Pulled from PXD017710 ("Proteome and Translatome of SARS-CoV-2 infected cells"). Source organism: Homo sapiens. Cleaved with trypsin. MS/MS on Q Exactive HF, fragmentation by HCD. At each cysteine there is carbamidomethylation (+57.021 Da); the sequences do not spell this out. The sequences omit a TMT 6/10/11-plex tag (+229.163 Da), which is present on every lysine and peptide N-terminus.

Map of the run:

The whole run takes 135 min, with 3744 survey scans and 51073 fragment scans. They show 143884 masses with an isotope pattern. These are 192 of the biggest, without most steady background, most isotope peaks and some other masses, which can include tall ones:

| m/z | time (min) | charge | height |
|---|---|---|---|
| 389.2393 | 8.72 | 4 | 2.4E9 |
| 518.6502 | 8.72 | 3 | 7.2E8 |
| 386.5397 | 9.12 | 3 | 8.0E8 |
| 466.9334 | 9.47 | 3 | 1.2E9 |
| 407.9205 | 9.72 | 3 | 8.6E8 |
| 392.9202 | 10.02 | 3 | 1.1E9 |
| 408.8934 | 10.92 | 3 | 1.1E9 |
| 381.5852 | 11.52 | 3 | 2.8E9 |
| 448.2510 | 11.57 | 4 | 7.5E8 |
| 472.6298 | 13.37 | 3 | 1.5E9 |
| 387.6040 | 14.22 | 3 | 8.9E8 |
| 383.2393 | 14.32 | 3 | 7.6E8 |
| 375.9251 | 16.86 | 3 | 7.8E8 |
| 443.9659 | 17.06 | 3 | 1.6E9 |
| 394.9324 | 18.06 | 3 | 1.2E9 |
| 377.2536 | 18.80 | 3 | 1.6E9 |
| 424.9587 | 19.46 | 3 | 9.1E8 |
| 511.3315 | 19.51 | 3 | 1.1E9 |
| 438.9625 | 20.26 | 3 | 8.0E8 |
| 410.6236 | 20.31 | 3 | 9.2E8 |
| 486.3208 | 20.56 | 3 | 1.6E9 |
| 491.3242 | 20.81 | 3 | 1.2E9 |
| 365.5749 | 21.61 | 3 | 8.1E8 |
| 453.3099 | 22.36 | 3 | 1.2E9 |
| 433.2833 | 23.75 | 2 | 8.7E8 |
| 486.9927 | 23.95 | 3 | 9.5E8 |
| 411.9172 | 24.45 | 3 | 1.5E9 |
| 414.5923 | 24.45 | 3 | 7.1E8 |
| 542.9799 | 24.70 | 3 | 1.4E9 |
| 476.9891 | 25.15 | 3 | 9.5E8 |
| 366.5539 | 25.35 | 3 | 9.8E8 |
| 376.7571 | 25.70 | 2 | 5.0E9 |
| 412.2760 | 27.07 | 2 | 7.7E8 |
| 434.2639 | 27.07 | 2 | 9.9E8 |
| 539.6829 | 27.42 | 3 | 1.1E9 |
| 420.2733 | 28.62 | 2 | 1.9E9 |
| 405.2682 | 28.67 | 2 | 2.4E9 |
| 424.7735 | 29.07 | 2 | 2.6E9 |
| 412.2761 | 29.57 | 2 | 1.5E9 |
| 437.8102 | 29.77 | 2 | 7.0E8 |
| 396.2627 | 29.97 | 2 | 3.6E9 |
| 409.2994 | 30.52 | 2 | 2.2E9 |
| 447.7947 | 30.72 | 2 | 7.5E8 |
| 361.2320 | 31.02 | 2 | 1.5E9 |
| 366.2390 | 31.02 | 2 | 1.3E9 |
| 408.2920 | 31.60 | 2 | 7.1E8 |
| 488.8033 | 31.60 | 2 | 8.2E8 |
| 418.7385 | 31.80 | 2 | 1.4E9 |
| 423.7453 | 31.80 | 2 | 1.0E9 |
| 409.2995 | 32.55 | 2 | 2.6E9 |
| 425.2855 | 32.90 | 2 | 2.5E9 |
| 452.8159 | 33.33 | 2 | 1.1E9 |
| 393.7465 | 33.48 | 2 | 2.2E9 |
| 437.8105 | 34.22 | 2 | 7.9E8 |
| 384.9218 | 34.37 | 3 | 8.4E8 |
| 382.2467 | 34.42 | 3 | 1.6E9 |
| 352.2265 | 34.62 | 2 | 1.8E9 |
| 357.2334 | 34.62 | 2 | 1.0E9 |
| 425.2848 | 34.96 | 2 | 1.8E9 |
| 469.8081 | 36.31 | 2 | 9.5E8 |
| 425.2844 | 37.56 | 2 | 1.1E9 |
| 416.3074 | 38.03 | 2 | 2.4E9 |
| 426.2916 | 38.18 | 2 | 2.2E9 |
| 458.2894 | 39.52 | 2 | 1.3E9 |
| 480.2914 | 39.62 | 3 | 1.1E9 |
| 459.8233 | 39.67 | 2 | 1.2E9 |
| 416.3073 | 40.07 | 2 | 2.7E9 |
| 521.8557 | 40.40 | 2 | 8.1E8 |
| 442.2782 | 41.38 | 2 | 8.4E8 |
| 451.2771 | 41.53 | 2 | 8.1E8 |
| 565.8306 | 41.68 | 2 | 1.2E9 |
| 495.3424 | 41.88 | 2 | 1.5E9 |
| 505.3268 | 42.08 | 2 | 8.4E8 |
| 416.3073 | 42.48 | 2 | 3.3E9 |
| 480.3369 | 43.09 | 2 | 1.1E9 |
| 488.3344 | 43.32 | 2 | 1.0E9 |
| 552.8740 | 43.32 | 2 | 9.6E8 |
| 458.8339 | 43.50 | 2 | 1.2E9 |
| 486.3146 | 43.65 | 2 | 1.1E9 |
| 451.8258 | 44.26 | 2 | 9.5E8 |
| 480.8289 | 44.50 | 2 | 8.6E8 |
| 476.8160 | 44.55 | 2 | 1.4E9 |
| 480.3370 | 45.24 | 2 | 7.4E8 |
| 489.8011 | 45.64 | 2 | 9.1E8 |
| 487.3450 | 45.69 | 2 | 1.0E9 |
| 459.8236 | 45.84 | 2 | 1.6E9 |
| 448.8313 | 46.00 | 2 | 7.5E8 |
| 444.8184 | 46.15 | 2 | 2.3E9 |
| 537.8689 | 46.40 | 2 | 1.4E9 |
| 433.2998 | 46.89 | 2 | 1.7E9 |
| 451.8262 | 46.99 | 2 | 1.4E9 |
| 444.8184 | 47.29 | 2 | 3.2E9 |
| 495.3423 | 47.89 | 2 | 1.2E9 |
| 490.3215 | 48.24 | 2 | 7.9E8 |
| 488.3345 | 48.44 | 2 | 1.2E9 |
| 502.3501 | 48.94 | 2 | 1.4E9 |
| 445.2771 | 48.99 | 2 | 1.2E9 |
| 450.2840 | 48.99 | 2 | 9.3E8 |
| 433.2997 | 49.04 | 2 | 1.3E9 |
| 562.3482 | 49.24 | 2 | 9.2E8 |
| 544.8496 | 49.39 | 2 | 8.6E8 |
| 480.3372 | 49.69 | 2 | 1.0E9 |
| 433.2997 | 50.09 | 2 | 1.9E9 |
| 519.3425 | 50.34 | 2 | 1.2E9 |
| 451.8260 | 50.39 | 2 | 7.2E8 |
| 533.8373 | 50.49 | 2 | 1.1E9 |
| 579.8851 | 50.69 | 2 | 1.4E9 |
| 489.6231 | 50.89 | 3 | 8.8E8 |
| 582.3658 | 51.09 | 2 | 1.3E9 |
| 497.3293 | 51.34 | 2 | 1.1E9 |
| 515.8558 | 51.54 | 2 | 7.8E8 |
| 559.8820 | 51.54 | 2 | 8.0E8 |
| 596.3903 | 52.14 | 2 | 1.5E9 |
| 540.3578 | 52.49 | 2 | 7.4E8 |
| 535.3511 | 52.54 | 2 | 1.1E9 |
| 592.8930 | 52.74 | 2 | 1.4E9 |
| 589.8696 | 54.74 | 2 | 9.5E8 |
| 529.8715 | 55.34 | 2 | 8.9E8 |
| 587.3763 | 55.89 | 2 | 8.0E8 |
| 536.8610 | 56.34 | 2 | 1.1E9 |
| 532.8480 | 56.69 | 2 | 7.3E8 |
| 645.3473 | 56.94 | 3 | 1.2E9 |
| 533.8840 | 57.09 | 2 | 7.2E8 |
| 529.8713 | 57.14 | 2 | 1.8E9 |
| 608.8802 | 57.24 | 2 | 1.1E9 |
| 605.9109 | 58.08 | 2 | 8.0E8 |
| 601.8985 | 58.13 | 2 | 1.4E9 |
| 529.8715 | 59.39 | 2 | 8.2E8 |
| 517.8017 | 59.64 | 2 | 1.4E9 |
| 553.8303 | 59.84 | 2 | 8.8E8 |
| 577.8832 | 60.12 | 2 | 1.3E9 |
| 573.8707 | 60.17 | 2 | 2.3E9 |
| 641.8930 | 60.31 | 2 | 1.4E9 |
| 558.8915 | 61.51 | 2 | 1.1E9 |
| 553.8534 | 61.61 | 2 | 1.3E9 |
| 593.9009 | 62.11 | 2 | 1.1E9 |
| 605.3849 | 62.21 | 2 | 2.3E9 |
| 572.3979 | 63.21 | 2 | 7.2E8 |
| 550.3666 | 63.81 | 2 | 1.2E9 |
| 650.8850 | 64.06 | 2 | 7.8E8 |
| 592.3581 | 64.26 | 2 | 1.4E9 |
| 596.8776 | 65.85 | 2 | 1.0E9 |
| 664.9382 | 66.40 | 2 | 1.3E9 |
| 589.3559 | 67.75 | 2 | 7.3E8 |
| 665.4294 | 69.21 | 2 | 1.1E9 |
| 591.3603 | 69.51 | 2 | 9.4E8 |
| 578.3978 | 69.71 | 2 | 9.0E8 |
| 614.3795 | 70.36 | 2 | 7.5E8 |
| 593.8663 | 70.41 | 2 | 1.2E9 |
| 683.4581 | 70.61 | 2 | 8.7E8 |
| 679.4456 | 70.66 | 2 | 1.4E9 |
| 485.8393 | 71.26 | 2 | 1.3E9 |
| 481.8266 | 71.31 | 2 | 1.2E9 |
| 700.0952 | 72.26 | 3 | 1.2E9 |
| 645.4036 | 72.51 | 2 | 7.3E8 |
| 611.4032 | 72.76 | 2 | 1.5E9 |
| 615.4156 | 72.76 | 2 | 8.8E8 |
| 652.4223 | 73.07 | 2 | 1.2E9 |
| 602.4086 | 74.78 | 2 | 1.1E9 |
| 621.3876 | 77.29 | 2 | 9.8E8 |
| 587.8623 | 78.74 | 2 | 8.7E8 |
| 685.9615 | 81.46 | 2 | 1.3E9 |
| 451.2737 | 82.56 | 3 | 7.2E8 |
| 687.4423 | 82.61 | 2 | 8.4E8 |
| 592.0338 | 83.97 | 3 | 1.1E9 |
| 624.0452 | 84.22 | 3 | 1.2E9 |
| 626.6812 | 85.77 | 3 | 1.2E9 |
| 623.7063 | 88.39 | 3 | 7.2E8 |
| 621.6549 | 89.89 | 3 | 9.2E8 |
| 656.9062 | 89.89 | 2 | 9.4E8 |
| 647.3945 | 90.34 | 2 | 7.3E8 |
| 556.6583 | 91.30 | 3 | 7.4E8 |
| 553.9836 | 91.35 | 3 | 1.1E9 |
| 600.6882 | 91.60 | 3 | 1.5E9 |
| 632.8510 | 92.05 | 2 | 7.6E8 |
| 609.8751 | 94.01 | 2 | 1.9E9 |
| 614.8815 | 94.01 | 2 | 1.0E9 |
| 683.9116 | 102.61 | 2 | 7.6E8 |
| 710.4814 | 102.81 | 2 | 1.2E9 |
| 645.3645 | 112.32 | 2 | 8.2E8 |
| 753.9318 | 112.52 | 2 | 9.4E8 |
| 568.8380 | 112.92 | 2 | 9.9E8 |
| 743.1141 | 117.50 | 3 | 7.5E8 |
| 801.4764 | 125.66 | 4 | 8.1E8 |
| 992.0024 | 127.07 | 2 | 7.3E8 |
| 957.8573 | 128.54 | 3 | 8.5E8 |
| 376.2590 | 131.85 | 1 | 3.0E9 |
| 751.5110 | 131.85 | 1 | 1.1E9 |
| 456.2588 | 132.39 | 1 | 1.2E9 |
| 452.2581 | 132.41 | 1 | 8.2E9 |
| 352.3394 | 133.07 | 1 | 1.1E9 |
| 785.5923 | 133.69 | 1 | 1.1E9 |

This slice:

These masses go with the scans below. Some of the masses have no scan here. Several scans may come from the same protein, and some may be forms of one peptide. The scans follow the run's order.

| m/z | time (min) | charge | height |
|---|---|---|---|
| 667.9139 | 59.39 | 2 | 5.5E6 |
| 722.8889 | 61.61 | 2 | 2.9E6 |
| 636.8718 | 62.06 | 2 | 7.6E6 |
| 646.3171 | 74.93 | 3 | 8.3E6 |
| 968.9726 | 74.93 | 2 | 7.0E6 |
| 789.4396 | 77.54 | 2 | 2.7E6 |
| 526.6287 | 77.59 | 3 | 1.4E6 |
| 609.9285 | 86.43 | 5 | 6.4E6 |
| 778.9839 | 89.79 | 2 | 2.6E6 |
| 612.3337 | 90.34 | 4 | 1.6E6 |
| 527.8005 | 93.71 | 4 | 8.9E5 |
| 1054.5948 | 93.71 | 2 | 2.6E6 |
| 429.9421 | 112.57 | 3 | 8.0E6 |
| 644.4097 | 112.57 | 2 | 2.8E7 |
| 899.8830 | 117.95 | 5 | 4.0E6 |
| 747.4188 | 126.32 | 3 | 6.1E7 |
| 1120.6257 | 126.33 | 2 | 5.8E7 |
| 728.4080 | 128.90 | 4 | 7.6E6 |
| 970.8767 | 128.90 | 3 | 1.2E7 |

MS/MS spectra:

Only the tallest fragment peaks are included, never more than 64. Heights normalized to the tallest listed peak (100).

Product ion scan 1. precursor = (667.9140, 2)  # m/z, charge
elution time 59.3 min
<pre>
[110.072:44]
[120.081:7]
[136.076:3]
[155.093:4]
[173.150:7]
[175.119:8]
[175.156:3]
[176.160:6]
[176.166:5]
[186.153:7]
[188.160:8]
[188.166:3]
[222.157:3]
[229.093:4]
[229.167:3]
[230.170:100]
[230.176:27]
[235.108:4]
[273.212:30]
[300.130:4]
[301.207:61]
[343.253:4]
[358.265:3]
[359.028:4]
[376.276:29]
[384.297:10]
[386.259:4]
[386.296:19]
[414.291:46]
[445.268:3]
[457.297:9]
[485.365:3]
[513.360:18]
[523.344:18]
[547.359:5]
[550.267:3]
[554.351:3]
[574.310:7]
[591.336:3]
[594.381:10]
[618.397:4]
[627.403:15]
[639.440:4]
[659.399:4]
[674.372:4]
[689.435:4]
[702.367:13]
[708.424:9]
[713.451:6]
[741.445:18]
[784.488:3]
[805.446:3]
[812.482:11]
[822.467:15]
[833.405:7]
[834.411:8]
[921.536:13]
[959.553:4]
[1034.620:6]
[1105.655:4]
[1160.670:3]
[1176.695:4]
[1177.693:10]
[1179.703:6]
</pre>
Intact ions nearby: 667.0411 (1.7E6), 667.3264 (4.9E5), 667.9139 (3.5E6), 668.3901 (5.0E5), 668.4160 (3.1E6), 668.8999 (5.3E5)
Fragment matches: immonium F (120.081); int(NN) (229.093); whole tag (230.170); a1 (273.212); int(NNA) (300.130); b1 (301.207); y1-H2O (358.265); y1 (376.276); a2 (386.296); b2 (414.291); a3 (485.365); b3 (513.360); y2 (523.344); y3 (594.381); b4 (627.403); p-NH3^2 (659.399); y4 (708.424); a5 (713.451); b5 (741.445); a6 (784.488); y5-NH3 (805.446); b6 (812.482); y5 (822.467); y6 (921.536); b7 (959.553); y7 (1034.620)
Assignment: AIVNNAFK - 0.99
From: Acyl-coenzyme A thioesterase 11 (ACOT11, Q8WXI4)

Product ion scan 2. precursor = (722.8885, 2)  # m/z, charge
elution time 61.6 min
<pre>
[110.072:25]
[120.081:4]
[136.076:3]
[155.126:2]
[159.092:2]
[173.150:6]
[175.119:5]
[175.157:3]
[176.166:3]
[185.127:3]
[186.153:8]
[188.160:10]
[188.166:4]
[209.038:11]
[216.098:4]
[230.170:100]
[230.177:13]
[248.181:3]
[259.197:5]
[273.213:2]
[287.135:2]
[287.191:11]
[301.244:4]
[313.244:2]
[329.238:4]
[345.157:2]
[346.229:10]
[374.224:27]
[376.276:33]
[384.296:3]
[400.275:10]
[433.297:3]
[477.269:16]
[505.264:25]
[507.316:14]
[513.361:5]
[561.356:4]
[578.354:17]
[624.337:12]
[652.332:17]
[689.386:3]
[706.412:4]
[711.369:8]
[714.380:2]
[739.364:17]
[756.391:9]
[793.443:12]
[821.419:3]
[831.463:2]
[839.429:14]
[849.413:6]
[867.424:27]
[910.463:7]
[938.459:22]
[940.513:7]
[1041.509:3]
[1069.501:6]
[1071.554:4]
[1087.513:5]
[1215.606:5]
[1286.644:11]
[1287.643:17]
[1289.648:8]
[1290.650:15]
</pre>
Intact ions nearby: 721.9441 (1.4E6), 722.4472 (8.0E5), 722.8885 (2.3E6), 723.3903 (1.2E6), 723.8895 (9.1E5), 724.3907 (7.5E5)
Fragment matches: immonium F (120.081); int(SQ) (216.098); whole tag (230.170); a1 (259.197); int(SQA) (287.135); b1 (287.191); a2 (346.229); b2 (374.224); y1 (376.276); a3 (477.269); b3 (505.264); y2 (507.316); y3 (578.354); a4 (624.337); b4 (652.332); y4-NH3 (689.386); y4 (706.412); a5 (711.369); p-NH3^2 (714.380); b5 (739.364); y5 (793.443); a6 (839.429); b6-H2O (849.413); b6 (867.424); a7 (910.463); b7 (938.459); y6 (940.513); a8 (1041.509); b8 (1069.501); y7 (1071.554)
Assignment: GSMFSQAMK - 0.99
From: A-kinase anchor protein 10, mitochondrial (AKAP10, O43572)

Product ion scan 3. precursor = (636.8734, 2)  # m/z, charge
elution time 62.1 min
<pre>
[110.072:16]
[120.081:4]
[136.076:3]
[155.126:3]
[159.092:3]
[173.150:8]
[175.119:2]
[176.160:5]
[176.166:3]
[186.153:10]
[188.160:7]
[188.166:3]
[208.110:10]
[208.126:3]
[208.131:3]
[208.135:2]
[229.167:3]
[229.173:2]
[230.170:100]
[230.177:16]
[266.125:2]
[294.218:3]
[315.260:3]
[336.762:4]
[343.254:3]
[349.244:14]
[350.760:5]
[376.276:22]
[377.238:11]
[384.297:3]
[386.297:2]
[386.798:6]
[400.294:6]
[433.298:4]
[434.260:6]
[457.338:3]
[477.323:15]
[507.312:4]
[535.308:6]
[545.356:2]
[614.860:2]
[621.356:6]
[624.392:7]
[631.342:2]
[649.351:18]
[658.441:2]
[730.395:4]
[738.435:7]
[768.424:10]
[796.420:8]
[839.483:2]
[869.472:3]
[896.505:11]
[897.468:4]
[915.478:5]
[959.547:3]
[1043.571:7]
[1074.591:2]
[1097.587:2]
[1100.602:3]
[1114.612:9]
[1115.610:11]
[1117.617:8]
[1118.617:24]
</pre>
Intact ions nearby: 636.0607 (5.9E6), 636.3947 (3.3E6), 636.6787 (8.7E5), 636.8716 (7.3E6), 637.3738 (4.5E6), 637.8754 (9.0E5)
Fragment matches: immonium F (120.081); whole tag (230.170); a1 (349.244); y1 (376.276); b1 (377.238); b2 (434.260); y2 (477.323); a3 (507.312); b3 (535.308); a4 (621.356); y3 (624.392); b4-H2O (631.342); b4 (649.351); y4 (738.435); a5 (768.424); b5 (796.420); y5 (839.483); a6 (869.472); y6 (896.505); b6 (897.468)
Assignment: FGTNFTK - 0.99
From: Thioredoxin domain-containing protein 9 (TXNDC9, O14530)

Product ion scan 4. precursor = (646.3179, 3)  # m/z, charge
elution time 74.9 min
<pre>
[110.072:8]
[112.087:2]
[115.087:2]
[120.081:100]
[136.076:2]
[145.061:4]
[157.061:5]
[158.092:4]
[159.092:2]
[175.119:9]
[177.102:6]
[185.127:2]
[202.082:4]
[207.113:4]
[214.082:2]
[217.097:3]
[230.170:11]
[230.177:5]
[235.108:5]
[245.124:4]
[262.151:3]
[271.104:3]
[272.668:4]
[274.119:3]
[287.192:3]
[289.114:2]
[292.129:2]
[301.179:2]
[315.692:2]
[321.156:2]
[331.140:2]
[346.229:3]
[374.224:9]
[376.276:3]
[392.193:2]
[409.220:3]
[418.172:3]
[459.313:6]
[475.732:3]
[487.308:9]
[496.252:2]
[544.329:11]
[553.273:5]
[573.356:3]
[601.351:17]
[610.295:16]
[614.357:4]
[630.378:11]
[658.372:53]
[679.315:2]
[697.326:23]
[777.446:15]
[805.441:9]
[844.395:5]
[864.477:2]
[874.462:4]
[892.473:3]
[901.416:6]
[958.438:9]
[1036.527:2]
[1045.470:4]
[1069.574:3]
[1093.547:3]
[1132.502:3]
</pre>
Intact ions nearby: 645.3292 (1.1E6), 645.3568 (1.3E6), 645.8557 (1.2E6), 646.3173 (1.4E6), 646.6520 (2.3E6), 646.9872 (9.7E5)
Fragment matches: immonium R-NH3 (112.087); immonium F (120.081); int(SG) (145.061); y1-NH3 (158.092); y1 (175.119); int(SGG) (202.082); int(FS-CO) (207.113); int(FS-H2O) (217.097); whole tag (230.170); int(FS) (235.108); y2-NH3 (245.124); y2 (262.151); int(GFS-H2O) (274.119); b1 (287.192); int(SSGG) (289.114); int(GFS) (292.129); a2 (346.229); b2 (374.224); y3-NH3 (392.193); y3 (409.220); a3 (459.313); b3 (487.308); y4 (496.252); b4 (544.329); y5 (553.273); a5 (573.356); b5 (601.351); y6 (610.295); a6 (630.378); b6 (658.372); y7-H2O (679.315); y7 (697.326); a7 (777.446); b7 (805.441); y8 (844.395); a8 (864.477); b8-H2O (874.462); b8 (892.473); y9 (901.416); y10 (958.438); b10 (1036.527); y11 (1045.470); b11 (1093.547); y12 (1132.502)
Assignment: GSLGGGFSSGGFSGGSFSR - 0.99
From: Keratin, type I cytoskeletal 10 (KRT10, P13645) (or a close relative), a common contaminant

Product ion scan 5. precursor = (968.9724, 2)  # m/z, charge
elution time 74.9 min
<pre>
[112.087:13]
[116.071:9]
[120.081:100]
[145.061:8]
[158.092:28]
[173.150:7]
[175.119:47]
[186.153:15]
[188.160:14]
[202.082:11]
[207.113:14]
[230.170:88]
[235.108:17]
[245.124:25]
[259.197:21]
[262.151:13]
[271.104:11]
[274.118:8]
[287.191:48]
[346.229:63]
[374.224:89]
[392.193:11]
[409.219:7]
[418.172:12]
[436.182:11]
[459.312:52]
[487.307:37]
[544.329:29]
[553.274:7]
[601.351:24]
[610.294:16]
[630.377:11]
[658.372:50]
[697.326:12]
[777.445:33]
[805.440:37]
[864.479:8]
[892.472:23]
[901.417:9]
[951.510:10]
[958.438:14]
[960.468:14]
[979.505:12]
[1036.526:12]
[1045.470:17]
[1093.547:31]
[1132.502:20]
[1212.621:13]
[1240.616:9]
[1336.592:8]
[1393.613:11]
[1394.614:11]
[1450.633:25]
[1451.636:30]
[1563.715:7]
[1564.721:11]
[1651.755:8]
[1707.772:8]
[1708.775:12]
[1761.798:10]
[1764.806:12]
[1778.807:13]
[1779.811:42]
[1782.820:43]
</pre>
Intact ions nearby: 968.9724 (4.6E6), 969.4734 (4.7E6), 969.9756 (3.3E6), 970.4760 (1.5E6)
The same neutral mass as scan 4, in a different charge state and at about the same time. The peaks in common include scan 4's y3, y5, y6, y7, y9, y10, y11 and y12.
Fragment matches: immonium R-NH3 (112.087); immonium F (120.081); int(SG) (145.061); y1-NH3 (158.092); y1 (175.119); int(SGG) (202.082); int(FS-CO) (207.113); whole tag (230.170); int(FS) (235.108); y2-NH3 (245.124); a1 (259.197); y2 (262.151); b1 (287.191); a2 (346.229); b2 (374.224); y3-NH3 (392.193); y3 (409.219); a3 (459.312); b3 (487.307); b4 (544.329); y5 (553.274); b5 (601.351); y6 (610.294); a6 (630.377); b6 (658.372); y7 (697.326); a7 (777.445); b7 (805.440); a8 (864.479); b8 (892.472); y9 (901.417); a9 (951.510); y10 (958.438); b9 (979.505); b10 (1036.526); y11 (1045.470); b11 (1093.547); y12 (1132.502); a12 (1212.621); b12 (1240.616); y14 (1336.592); y15 (1393.613); y15 13C (1394.614); y16 (1450.633); y16 13C (1451.636); y17 (1563.715); y17 13C (1564.721)
Assignment: GSLGGGFSSGGFSGGSFSR - 0.99
From: Keratin, type I cytoskeletal 10 (KRT10, P13645) (or a close relative), a common contaminant

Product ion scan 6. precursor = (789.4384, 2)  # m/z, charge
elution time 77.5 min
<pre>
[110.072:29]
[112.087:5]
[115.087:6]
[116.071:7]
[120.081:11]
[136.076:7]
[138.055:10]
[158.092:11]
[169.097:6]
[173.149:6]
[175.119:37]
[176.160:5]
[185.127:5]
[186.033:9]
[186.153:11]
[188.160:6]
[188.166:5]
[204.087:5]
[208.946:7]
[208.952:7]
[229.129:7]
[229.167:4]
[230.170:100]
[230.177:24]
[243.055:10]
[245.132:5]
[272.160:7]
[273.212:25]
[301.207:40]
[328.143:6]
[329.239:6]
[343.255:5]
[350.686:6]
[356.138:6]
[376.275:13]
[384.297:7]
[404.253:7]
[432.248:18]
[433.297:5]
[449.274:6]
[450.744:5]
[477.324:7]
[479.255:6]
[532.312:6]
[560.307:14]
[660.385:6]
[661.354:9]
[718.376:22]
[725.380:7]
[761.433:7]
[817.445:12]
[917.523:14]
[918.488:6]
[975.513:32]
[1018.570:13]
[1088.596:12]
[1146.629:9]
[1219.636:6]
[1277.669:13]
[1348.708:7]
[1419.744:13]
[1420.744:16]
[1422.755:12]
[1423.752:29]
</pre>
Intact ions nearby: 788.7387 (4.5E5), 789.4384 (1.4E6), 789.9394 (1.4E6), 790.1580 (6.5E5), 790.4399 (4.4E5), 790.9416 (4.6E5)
Fragment matches: immonium R-NH3 (112.087); y1-NH3 (158.092); y1 (175.119); int(IA) (185.127); y2-NH3 (229.129); whole tag (230.170); int(IM) (245.132); int(TGI) (272.160); a1 (273.212); b1 (301.207); a2 (404.253); b2 (432.248); a3 (532.312); b3 (560.307); y6 (660.385); b4 (661.354); b5 (718.376); y7 (761.433); b6 (817.445); y9 (917.523); b7 (918.488); b8 (975.513); y10 (1018.570); b9 (1088.596); y11 (1146.629); b10 (1219.636); y12 (1277.669)
Assignment: AMQTGVTGIMIAR - 0.99
From: tRNA-dihydrouridine(47) synthase [NAD(P)(+)]-like (DUS3L, Q96G46)

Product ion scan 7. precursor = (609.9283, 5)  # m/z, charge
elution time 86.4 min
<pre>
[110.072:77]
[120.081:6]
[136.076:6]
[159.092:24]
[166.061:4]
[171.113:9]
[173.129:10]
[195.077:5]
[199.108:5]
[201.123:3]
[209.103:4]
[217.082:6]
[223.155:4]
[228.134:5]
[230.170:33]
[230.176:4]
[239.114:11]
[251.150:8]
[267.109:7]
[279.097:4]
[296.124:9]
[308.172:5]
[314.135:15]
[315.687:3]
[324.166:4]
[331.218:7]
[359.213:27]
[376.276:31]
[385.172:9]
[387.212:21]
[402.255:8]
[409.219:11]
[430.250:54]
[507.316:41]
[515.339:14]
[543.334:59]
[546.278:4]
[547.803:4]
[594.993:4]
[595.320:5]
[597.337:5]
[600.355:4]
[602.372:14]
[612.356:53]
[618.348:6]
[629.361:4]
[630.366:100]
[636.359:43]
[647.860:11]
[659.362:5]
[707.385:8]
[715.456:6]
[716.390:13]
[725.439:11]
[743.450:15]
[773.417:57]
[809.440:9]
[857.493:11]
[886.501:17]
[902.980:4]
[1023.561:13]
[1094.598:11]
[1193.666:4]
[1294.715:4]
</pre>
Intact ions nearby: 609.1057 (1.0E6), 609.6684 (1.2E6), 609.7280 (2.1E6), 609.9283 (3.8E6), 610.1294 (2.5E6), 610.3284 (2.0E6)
Fragment matches: immonium H (110.072); immonium W (159.092); int(VA) (171.113); int(LS-CO) (173.129); int(PT) (199.108); int(LS) (201.123); int(AH) (209.103); int(TD) (217.082); int(HI-CO) (223.155); int(IN) (228.134); whole tag (230.170); int(HT) (239.114); int(HI) (251.150); int(HE) (267.109); int(PTD-H2O) (296.124); int(VAH) (308.172); int(PTD) (314.135); int(SVH) (324.166); a1 (331.218); b1 (359.213); y1 (376.276); int(PTDA) (385.172); y4^2 (387.212); a2 (402.255); int(HTVA) (409.219); b2 (430.250); y2 (507.316); a3 (515.339); b3 (543.334); y7^2 (547.803); y8^2 (597.337); a4 (602.372); b4-H2O (612.356); y3-H2O (618.348); b4 (630.366); y3 (636.359); y9^2 (647.860); y10-H2O^2 (707.385); a5 (715.456); y10^2 (716.390); b5-H2O (725.439); b5 (743.450); y4 (773.417); y12^2 (809.440); b6 (857.493); y5 (886.501); y6 (1023.561); y7 (1094.598); y8 (1193.666); y9 (1294.715)
Assignment: EALSINPTDAWSVHTVAHIHEMK with an M+1 precursor - 0.99
From: Tetratricopeptide repeat protein 38 (TTC38, Q5R3I4)

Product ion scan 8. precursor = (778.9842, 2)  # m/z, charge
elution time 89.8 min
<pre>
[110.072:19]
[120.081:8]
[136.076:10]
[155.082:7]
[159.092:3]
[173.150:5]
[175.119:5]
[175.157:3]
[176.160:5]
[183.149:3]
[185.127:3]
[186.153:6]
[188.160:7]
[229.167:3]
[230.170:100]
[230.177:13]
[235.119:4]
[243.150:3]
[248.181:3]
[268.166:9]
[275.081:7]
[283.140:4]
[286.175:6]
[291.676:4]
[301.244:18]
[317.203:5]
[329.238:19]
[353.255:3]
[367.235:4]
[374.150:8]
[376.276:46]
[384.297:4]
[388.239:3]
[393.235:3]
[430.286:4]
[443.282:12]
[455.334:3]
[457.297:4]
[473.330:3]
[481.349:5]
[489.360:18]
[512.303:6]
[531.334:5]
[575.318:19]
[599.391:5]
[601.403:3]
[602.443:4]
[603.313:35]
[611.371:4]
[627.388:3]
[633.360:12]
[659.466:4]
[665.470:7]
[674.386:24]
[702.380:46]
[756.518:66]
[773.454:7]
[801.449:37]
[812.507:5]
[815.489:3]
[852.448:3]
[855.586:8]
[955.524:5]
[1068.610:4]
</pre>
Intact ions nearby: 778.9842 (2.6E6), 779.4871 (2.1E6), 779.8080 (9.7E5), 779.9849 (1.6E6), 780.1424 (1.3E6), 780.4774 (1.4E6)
Fragment matches: int(PG) (155.082); whole tag (230.170); int(PGI) (268.166); int(NC) (275.081); a1 (301.244); b1 (329.238); int(VPGI) (367.235); int(NCV) (374.150); y1 (376.276); b2 (443.282); y2 (489.360); a3 (575.318); y3 (602.443); b3 (603.313); y4 (659.466); a4 (674.386); b4 (702.380); y5 (756.518); a5 (773.454); b5 (801.449); y6 (855.586); b7 (955.524); b8 (1068.610)
Assignment: VNCVVPGIIK - 0.99
From: Dehydrogenase/reductase SDR family member 2, mitochondrial (DHRS2, Q13268)

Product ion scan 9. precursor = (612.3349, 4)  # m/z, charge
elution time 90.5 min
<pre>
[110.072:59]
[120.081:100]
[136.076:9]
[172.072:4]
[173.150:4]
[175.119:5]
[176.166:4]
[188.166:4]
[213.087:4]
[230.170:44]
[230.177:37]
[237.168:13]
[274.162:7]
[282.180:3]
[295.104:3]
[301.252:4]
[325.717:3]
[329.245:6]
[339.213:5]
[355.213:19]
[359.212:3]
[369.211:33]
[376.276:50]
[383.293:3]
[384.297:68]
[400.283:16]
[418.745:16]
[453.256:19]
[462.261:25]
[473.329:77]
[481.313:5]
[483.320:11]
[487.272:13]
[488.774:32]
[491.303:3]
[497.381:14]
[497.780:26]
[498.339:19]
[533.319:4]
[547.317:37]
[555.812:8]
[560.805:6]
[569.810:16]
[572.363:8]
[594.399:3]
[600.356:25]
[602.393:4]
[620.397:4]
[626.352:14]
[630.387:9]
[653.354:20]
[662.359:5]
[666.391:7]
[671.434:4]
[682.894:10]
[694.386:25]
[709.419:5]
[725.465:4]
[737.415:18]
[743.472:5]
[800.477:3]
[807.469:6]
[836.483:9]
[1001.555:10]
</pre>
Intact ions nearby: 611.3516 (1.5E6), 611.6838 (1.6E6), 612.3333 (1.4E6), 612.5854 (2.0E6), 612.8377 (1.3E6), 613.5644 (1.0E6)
Fragment matches: immonium H (110.072); immonium F (120.081); int(NG) (172.072); whole tag (230.170); y2^2 (237.168); b1 (359.212); b4^2 (369.211); y1 (376.276); b5^2 (418.745); y6^2 (453.256); b6^2 (462.261); y2 (473.329); b2 (487.272); y7^2 (488.774); b7^2 (497.780); b8^2 (547.317); a3 (572.363); b3 (600.356); y3 (620.397); b10-H2O^2 (653.354); b10^2 (662.359); a4 (709.419); b4 (737.415); b5 (836.483)
Assignment: EQLHVSAVETFANGNFPK - 0.99
From: Tetratricopeptide repeat protein 38 (TTC38, Q5R3I4)

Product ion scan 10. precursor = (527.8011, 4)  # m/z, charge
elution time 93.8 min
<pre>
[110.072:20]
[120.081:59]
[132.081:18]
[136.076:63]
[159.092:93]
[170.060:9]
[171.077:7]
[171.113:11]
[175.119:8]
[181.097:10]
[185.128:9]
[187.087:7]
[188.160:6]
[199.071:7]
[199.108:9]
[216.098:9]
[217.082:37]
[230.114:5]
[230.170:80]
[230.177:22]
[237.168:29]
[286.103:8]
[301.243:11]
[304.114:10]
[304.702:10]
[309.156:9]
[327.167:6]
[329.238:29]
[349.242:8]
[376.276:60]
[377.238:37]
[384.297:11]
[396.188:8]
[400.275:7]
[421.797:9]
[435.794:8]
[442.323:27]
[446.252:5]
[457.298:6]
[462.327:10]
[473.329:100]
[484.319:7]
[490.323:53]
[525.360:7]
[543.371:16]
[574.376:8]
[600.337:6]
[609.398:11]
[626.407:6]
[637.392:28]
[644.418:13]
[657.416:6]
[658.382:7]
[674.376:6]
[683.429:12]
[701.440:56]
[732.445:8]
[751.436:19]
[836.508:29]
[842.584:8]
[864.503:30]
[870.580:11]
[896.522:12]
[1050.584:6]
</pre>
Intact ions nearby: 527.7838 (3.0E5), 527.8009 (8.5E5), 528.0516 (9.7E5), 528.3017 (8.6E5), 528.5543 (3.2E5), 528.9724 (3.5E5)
Fragment matches: immonium Y (136.076); immonium W (159.092); int(PT-CO) (171.113); int(PT-H2O) (181.097); int(PT) (199.108); int(QS) (216.098); int(TQ) (230.114); whole tag (230.170); y2^2 (237.168); a1 (301.243); int(PTQ-H2O) (309.156); int(PTQ) (327.167); b1 (329.238); y1 (376.276); b2 (442.323); y2 (473.329); b3-H2O (525.360); b3 (543.371); y3 (574.376); b4-H2O (626.407); b4 (644.418); b5-H2O (683.429); b5 (701.440); y5 (732.445); a6 (836.508); b6 (864.503); b7 (1050.584)
Assignment: VLTTGYWPTQSATPK - 0.99
From: Cullin-3 (CUL3, Q13618)

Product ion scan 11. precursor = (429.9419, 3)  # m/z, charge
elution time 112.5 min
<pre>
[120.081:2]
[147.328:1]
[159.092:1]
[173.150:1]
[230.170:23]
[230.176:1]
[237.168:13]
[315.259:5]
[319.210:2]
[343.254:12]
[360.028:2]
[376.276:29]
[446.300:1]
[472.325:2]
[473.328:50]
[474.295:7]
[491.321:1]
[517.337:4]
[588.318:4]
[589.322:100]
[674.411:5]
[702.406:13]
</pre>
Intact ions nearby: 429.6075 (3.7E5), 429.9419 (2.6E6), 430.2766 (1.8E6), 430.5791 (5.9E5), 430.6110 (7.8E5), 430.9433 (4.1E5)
Fragment matches: whole tag (230.170); y2^2 (237.168); a1 (315.259); b1 (343.254); y1 (376.276); a2 (446.300); y2 (473.328); b2 (474.295); b3 (589.322); a4 (674.411); b4 (702.406)
Assignment: LMDLLPK - 0.90 or IMDLLPK - 0.05
The I/L forms fit the peaks equally well.
From: Cleavage and polyadenylation specificity factor subunit 6 (CPSF6, Q16630) (or a close relative)

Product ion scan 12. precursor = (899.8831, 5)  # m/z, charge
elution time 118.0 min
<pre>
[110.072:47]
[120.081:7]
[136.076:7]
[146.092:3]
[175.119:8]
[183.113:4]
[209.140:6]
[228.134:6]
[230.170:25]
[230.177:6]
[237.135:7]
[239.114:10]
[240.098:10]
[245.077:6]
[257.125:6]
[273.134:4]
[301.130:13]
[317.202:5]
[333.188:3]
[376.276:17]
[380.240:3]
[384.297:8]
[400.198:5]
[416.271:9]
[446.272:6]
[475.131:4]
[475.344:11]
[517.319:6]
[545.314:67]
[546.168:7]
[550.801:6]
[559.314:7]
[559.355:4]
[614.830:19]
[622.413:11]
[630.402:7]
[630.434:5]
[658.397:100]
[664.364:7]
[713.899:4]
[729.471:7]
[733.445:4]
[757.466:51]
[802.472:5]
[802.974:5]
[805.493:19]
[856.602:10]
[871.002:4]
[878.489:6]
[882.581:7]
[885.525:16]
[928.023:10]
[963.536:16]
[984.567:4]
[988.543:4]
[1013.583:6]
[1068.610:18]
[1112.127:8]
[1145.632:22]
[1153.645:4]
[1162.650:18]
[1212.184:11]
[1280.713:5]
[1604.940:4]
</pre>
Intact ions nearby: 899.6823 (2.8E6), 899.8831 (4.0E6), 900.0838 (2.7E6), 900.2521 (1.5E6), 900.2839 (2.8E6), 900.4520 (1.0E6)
Fragment matches: immonium H (110.072); immonium F (120.081); immonium Y (136.076); y1 (175.119); int(HV-CO) (209.140); int(VQ) (228.134); whole tag (230.170); int(HV) (237.135); int(HT) (239.114); int(DE) (245.077); int(QQ) (257.125); int(YH-CO) (273.134); int(YH) (301.130); b1 (317.202); y3 (333.188); int(YHV) (400.198); b2 (416.271); y4 (446.272); int(DEDD) (475.131); a3 (517.319); b3 (545.314); y5 (559.355); a4 (630.402); b4 (658.397); a5 (729.471); b5 (757.466); y12^2 (802.472); y12^2 13C (802.974); y7 (805.493); y13^2 (871.002); b6 (885.525); y15^2 (928.023); y16^2 (984.567); b7 (1013.583); y18^2 (1068.610); y19^2 (1112.127); y10 (1145.632); y20-H2O^2 (1153.645); y20^2 (1162.650); y21^2 (1212.184); y22^2 (1280.713)
Assignment: SVELVQQVDEDDAIYHVTSPALGGHTKPQDFVILASR with an M+2 precursor - 0.99
From: Acyl-coenzyme A thioesterase 11 (ACOT11, Q8WXI4)

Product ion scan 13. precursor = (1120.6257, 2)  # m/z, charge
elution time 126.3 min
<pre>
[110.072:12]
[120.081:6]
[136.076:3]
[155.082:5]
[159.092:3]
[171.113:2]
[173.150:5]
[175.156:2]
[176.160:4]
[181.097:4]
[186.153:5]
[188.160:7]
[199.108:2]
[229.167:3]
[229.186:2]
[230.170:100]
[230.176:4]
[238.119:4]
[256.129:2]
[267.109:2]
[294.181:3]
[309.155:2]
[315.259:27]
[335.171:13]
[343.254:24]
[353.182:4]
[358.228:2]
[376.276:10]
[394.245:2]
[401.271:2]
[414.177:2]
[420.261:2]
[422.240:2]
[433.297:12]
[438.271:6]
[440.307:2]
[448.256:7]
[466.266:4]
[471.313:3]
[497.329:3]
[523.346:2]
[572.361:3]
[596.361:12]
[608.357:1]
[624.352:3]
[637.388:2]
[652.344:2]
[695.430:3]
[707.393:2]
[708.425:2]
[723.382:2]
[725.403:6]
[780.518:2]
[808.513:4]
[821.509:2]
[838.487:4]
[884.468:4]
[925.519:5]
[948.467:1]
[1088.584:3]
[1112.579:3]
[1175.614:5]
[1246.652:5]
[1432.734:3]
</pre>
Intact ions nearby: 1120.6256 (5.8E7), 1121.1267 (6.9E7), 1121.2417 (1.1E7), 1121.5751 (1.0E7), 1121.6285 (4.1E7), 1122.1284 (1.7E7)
Fragment matches: immonium Y (136.076); immonium W (159.092); whole tag (230.170); int(GPT-H2O) (238.119); int(GPT) (256.129); a1 (315.259); b1 (343.254); int(PGPT) (353.182); y1 (376.276); y2 (433.297); b2 (440.307); int(PGPTL) (466.266); b3 (497.329); y3 (596.361); int(PGPTLW) (652.344); b5 (695.430); y4-H2O (707.393); y4 (725.403); a6 (780.518); b6 (808.513); y5 (838.487); y6 (925.519); y7 (1088.584); y8 (1175.614); y9 (1246.652); y10 (1432.734)
Assignment: LPGPTLWASYSLEYGK - 0.99
From: Adenine phosphoribosyltransferase (APRT, P07741)

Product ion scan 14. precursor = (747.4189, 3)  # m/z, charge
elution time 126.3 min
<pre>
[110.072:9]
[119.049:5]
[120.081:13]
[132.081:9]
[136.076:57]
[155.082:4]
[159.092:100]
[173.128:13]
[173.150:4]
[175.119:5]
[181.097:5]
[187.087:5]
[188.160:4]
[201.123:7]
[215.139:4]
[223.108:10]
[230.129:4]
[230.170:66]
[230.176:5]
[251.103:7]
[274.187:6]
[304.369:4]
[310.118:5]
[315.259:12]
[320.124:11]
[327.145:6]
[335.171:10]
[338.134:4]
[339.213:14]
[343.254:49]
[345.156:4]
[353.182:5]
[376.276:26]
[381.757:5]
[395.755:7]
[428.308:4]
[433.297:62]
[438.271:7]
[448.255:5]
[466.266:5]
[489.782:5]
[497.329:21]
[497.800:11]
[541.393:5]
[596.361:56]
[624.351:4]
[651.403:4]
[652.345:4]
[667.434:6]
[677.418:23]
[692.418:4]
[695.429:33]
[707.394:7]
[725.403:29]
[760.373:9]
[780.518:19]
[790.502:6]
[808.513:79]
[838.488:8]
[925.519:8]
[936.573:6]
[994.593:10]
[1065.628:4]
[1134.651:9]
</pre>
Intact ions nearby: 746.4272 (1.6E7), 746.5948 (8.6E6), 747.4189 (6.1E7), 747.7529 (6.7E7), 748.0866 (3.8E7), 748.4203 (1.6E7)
Same neutral mass as scan 13, in a different charge state and at about the same time. The peaks in common include scan 13's b5, b6, y1, y2, y3, y4, y5 and y6.
Fragment matches: immonium Y (136.076); int(PG) (155.082); immonium W (159.092); int(SL-CO) (173.128); int(SL) (201.123); int(TL) (215.139); int(SY-CO) (223.108); whole tag (230.170); int(SY) (251.103); a1 (315.259); int(SYS-H2O) (320.124); int(WAS-H2O) (327.145); int(SYS) (338.134); b1 (343.254); int(WAS) (345.156); int(PGPT) (353.182); y1 (376.276); y2 (433.297); int(PGPTL) (466.266); b3 (497.329); y3 (596.361); int(PGPTLW) (652.345); a5 (667.434); b5-H2O (677.418); b5 (695.429); y4-H2O (707.394); y4 (725.403); a6 (780.518); b6-H2O (790.502); b6 (808.513); y5 (838.488); y6 (925.519); b7 (994.593); b8 (1065.628); b9-H2O (1134.651)
Assignment: LPGPTLWASYSLEYGK - 0.99
From: Adenine phosphoribosyltransferase (APRT, P07741)

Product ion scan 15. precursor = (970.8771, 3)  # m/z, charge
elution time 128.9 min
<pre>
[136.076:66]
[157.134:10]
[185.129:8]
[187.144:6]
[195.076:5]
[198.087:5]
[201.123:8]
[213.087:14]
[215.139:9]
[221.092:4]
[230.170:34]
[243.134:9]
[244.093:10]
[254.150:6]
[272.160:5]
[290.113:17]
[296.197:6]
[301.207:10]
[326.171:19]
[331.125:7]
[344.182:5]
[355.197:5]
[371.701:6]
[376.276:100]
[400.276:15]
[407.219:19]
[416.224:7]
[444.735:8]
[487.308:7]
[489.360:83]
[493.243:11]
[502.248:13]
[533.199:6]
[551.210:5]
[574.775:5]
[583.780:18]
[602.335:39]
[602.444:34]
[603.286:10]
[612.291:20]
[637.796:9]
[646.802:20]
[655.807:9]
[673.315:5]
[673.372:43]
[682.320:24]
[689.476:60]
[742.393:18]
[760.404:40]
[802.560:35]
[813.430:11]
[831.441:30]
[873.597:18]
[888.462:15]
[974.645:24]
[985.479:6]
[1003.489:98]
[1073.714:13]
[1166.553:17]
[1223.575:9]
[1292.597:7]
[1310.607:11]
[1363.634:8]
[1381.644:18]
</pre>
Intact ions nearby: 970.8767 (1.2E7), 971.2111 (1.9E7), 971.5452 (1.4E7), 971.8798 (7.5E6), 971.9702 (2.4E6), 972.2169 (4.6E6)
Fragment matches: immonium Y (136.076); int(AI-CO) (157.134); int(AI) (185.129); int(TL-CO) (187.144); int(VT) (201.123); int(TL) (215.139); int(YG) (221.092); whole tag (230.170); int(IE) (243.134); int(AGD) (244.093); int(SAI-H2O) (254.150); int(SAI) (272.160); b1 (301.207); int(IET-H2O) (326.171); int(SAGD) (331.125); int(IET) (344.182); y1 (376.276); b2 (400.276); b3 (487.308); y2 (489.360); b4 (602.335); y3 (602.444); b5 (673.372); y4 (689.476); b6-H2O (742.393); b6 (760.404); y5 (802.560); b7-H2O (813.430); b7 (831.441); y6 (873.597); b8 (888.462); y7 (974.645); b9-H2O (985.479); b9 (1003.489); y8 (1073.714); b10 (1166.553); b11 (1223.575); b12-H2O (1292.597); b12 (1310.607); b13-H2O (1363.634); b13 (1381.644)
Assignment: AVSDASAGDYGSAIETLVTAISLIK - 0.99
From: Cleavage and polyadenylation specificity factor subunit 6 (CPSF6, Q16630)

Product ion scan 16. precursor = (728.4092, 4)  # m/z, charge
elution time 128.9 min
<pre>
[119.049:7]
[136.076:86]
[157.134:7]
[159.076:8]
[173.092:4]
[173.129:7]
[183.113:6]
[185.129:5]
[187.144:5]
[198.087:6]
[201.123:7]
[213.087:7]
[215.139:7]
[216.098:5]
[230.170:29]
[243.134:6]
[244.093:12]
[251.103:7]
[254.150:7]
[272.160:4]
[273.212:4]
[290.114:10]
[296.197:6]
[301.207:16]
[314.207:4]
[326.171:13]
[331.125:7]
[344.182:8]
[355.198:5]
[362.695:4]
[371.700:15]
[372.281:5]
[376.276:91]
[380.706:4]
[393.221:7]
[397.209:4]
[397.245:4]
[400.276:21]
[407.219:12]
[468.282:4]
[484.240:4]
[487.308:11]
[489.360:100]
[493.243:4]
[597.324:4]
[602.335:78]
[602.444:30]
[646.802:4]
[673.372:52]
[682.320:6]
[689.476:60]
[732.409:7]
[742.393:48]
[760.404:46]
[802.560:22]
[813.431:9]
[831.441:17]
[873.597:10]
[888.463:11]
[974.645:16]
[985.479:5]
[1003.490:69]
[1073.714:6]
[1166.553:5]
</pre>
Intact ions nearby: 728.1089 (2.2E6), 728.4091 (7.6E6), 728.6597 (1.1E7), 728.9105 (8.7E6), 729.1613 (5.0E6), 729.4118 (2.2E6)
The same neutral mass as scan 15, at another charge and at about the same time. The peaks in common include scan 15's y1, y2, y3, y4, y5, y6, y7 and y8.
Fragment matches: immonium Y (136.076); int(AI-CO) (157.134); int(AS) (159.076); int(TA) (173.092); int(VT-CO) (173.129); int(VT-H2O) (183.113); int(AI) (185.129); int(TL-CO) (187.144); int(SAG-H2O) (198.087); int(VT) (201.123); int(TL) (215.139); int(SAG) (216.098); whole tag (230.170); int(IE) (243.134); int(AGD) (244.093); int(SAI-H2O) (254.150); int(SAI) (272.160); a1 (273.212); int(TLV-H2O) (296.197); b1 (301.207); int(TLV) (314.207); int(IET-H2O) (326.171); int(SAGD) (331.125); int(IET) (344.182); a2 (372.281); y1 (376.276); b2 (400.276); b3 (487.308); y2 (489.360); b4 (602.335); y3 (602.444); b5 (673.372); y4 (689.476); a6 (732.409); b6-H2O (742.393); b6 (760.404); y5 (802.560); b7-H2O (813.431); b7 (831.441); y6 (873.597); b8 (888.463); y7 (974.645); b9-H2O (985.479); b9 (1003.490); y8 (1073.714); b10 (1166.553)
Assignment: AVSDASAGDYGSAIETLVTAISLIK - 0.99
From: Cleavage and polyadenylation specificity factor subunit 6 (CPSF6, Q16630)

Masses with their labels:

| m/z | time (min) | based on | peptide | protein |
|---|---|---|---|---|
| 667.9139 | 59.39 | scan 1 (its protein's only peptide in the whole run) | AIVNNAFK | ACOT11 (rests on one peptide) |
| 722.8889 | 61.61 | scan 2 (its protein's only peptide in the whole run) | GSMFSQAMK | AKAP10 (rests on one peptide) |
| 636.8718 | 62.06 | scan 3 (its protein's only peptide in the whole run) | FGTNFTK | TXNDC9 (rests on one peptide) |
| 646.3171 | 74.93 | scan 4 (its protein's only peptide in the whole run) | GSLGGGFSSGGFSGGSFSR | KRT10 (or a close relative), a contaminant (rests on one peptide) |
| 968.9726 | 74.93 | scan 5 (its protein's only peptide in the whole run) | GSLGGGFSSGGFSGGSFSR | KRT10 (or a close relative), a contaminant (rests on one peptide) |
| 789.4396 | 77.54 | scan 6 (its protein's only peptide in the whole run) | AMQTGVTGIMIAR | DUS3L (rests on one peptide) |
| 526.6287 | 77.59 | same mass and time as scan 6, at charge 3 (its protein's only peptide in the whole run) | AMQTGVTGIMIAR | DUS3L (rests on one peptide) |
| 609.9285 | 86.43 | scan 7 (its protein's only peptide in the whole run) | EALSINPTDAWSVHTVAHIHEMK with an M+1 precursor | TTC38 (rests on one peptide) |
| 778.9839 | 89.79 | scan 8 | VNCVVPGIIK | DHRS2 |
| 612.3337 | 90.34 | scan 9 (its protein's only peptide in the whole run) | EQLHVSAVETFANGNFPK | TTC38 (rests on one peptide) |
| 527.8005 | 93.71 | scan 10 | VLTTGYWPTQSATPK | CUL3 |
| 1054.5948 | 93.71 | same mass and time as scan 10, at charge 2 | VLTTGYWPTQSATPK | CUL3 |
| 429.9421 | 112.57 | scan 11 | LMDLLPK | CPSF6 (or a close relative) |
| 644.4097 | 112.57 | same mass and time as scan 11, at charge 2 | LMDLLPK | CPSF6 (or a close relative) |
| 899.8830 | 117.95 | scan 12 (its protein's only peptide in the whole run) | SVELVQQVDEDDAIYHVTSPALGGHTKPQDFVILASR with an M+2 precursor | ACOT11 (rests on one peptide) |
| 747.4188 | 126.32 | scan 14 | LPGPTLWASYSLEYGK | APRT |
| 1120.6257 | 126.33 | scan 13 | LPGPTLWASYSLEYGK | APRT |
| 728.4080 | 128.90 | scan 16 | AVSDASAGDYGSAIETLVTAISLIK | CPSF6 |
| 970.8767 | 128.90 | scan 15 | AVSDASAGDYGSAIETLVTAISLIK | CPSF6 |

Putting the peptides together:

- Scans 1 and 12: 2 peptides of Acyl-coenzyme A thioesterase 11 (ACOT11, Q8WXI4). These scans cover residues 286-293 and 458-494 of its 607 residues.
- Scans 7 and 9: 2 peptides of Tetratricopeptide repeat protein 38 (TTC38, Q5R3I4). These scans cover residues 109-126 and 205-227 of its 469 residues.
- Scans 11, 15 and 16: 2 peptides of Cleavage and polyadenylation specificity factor subunit 6 (CPSF6, Q16630). These scans cover residues 140-146 and 432-456 of its 551 residues. 1 of the peptides could also come from a close relative.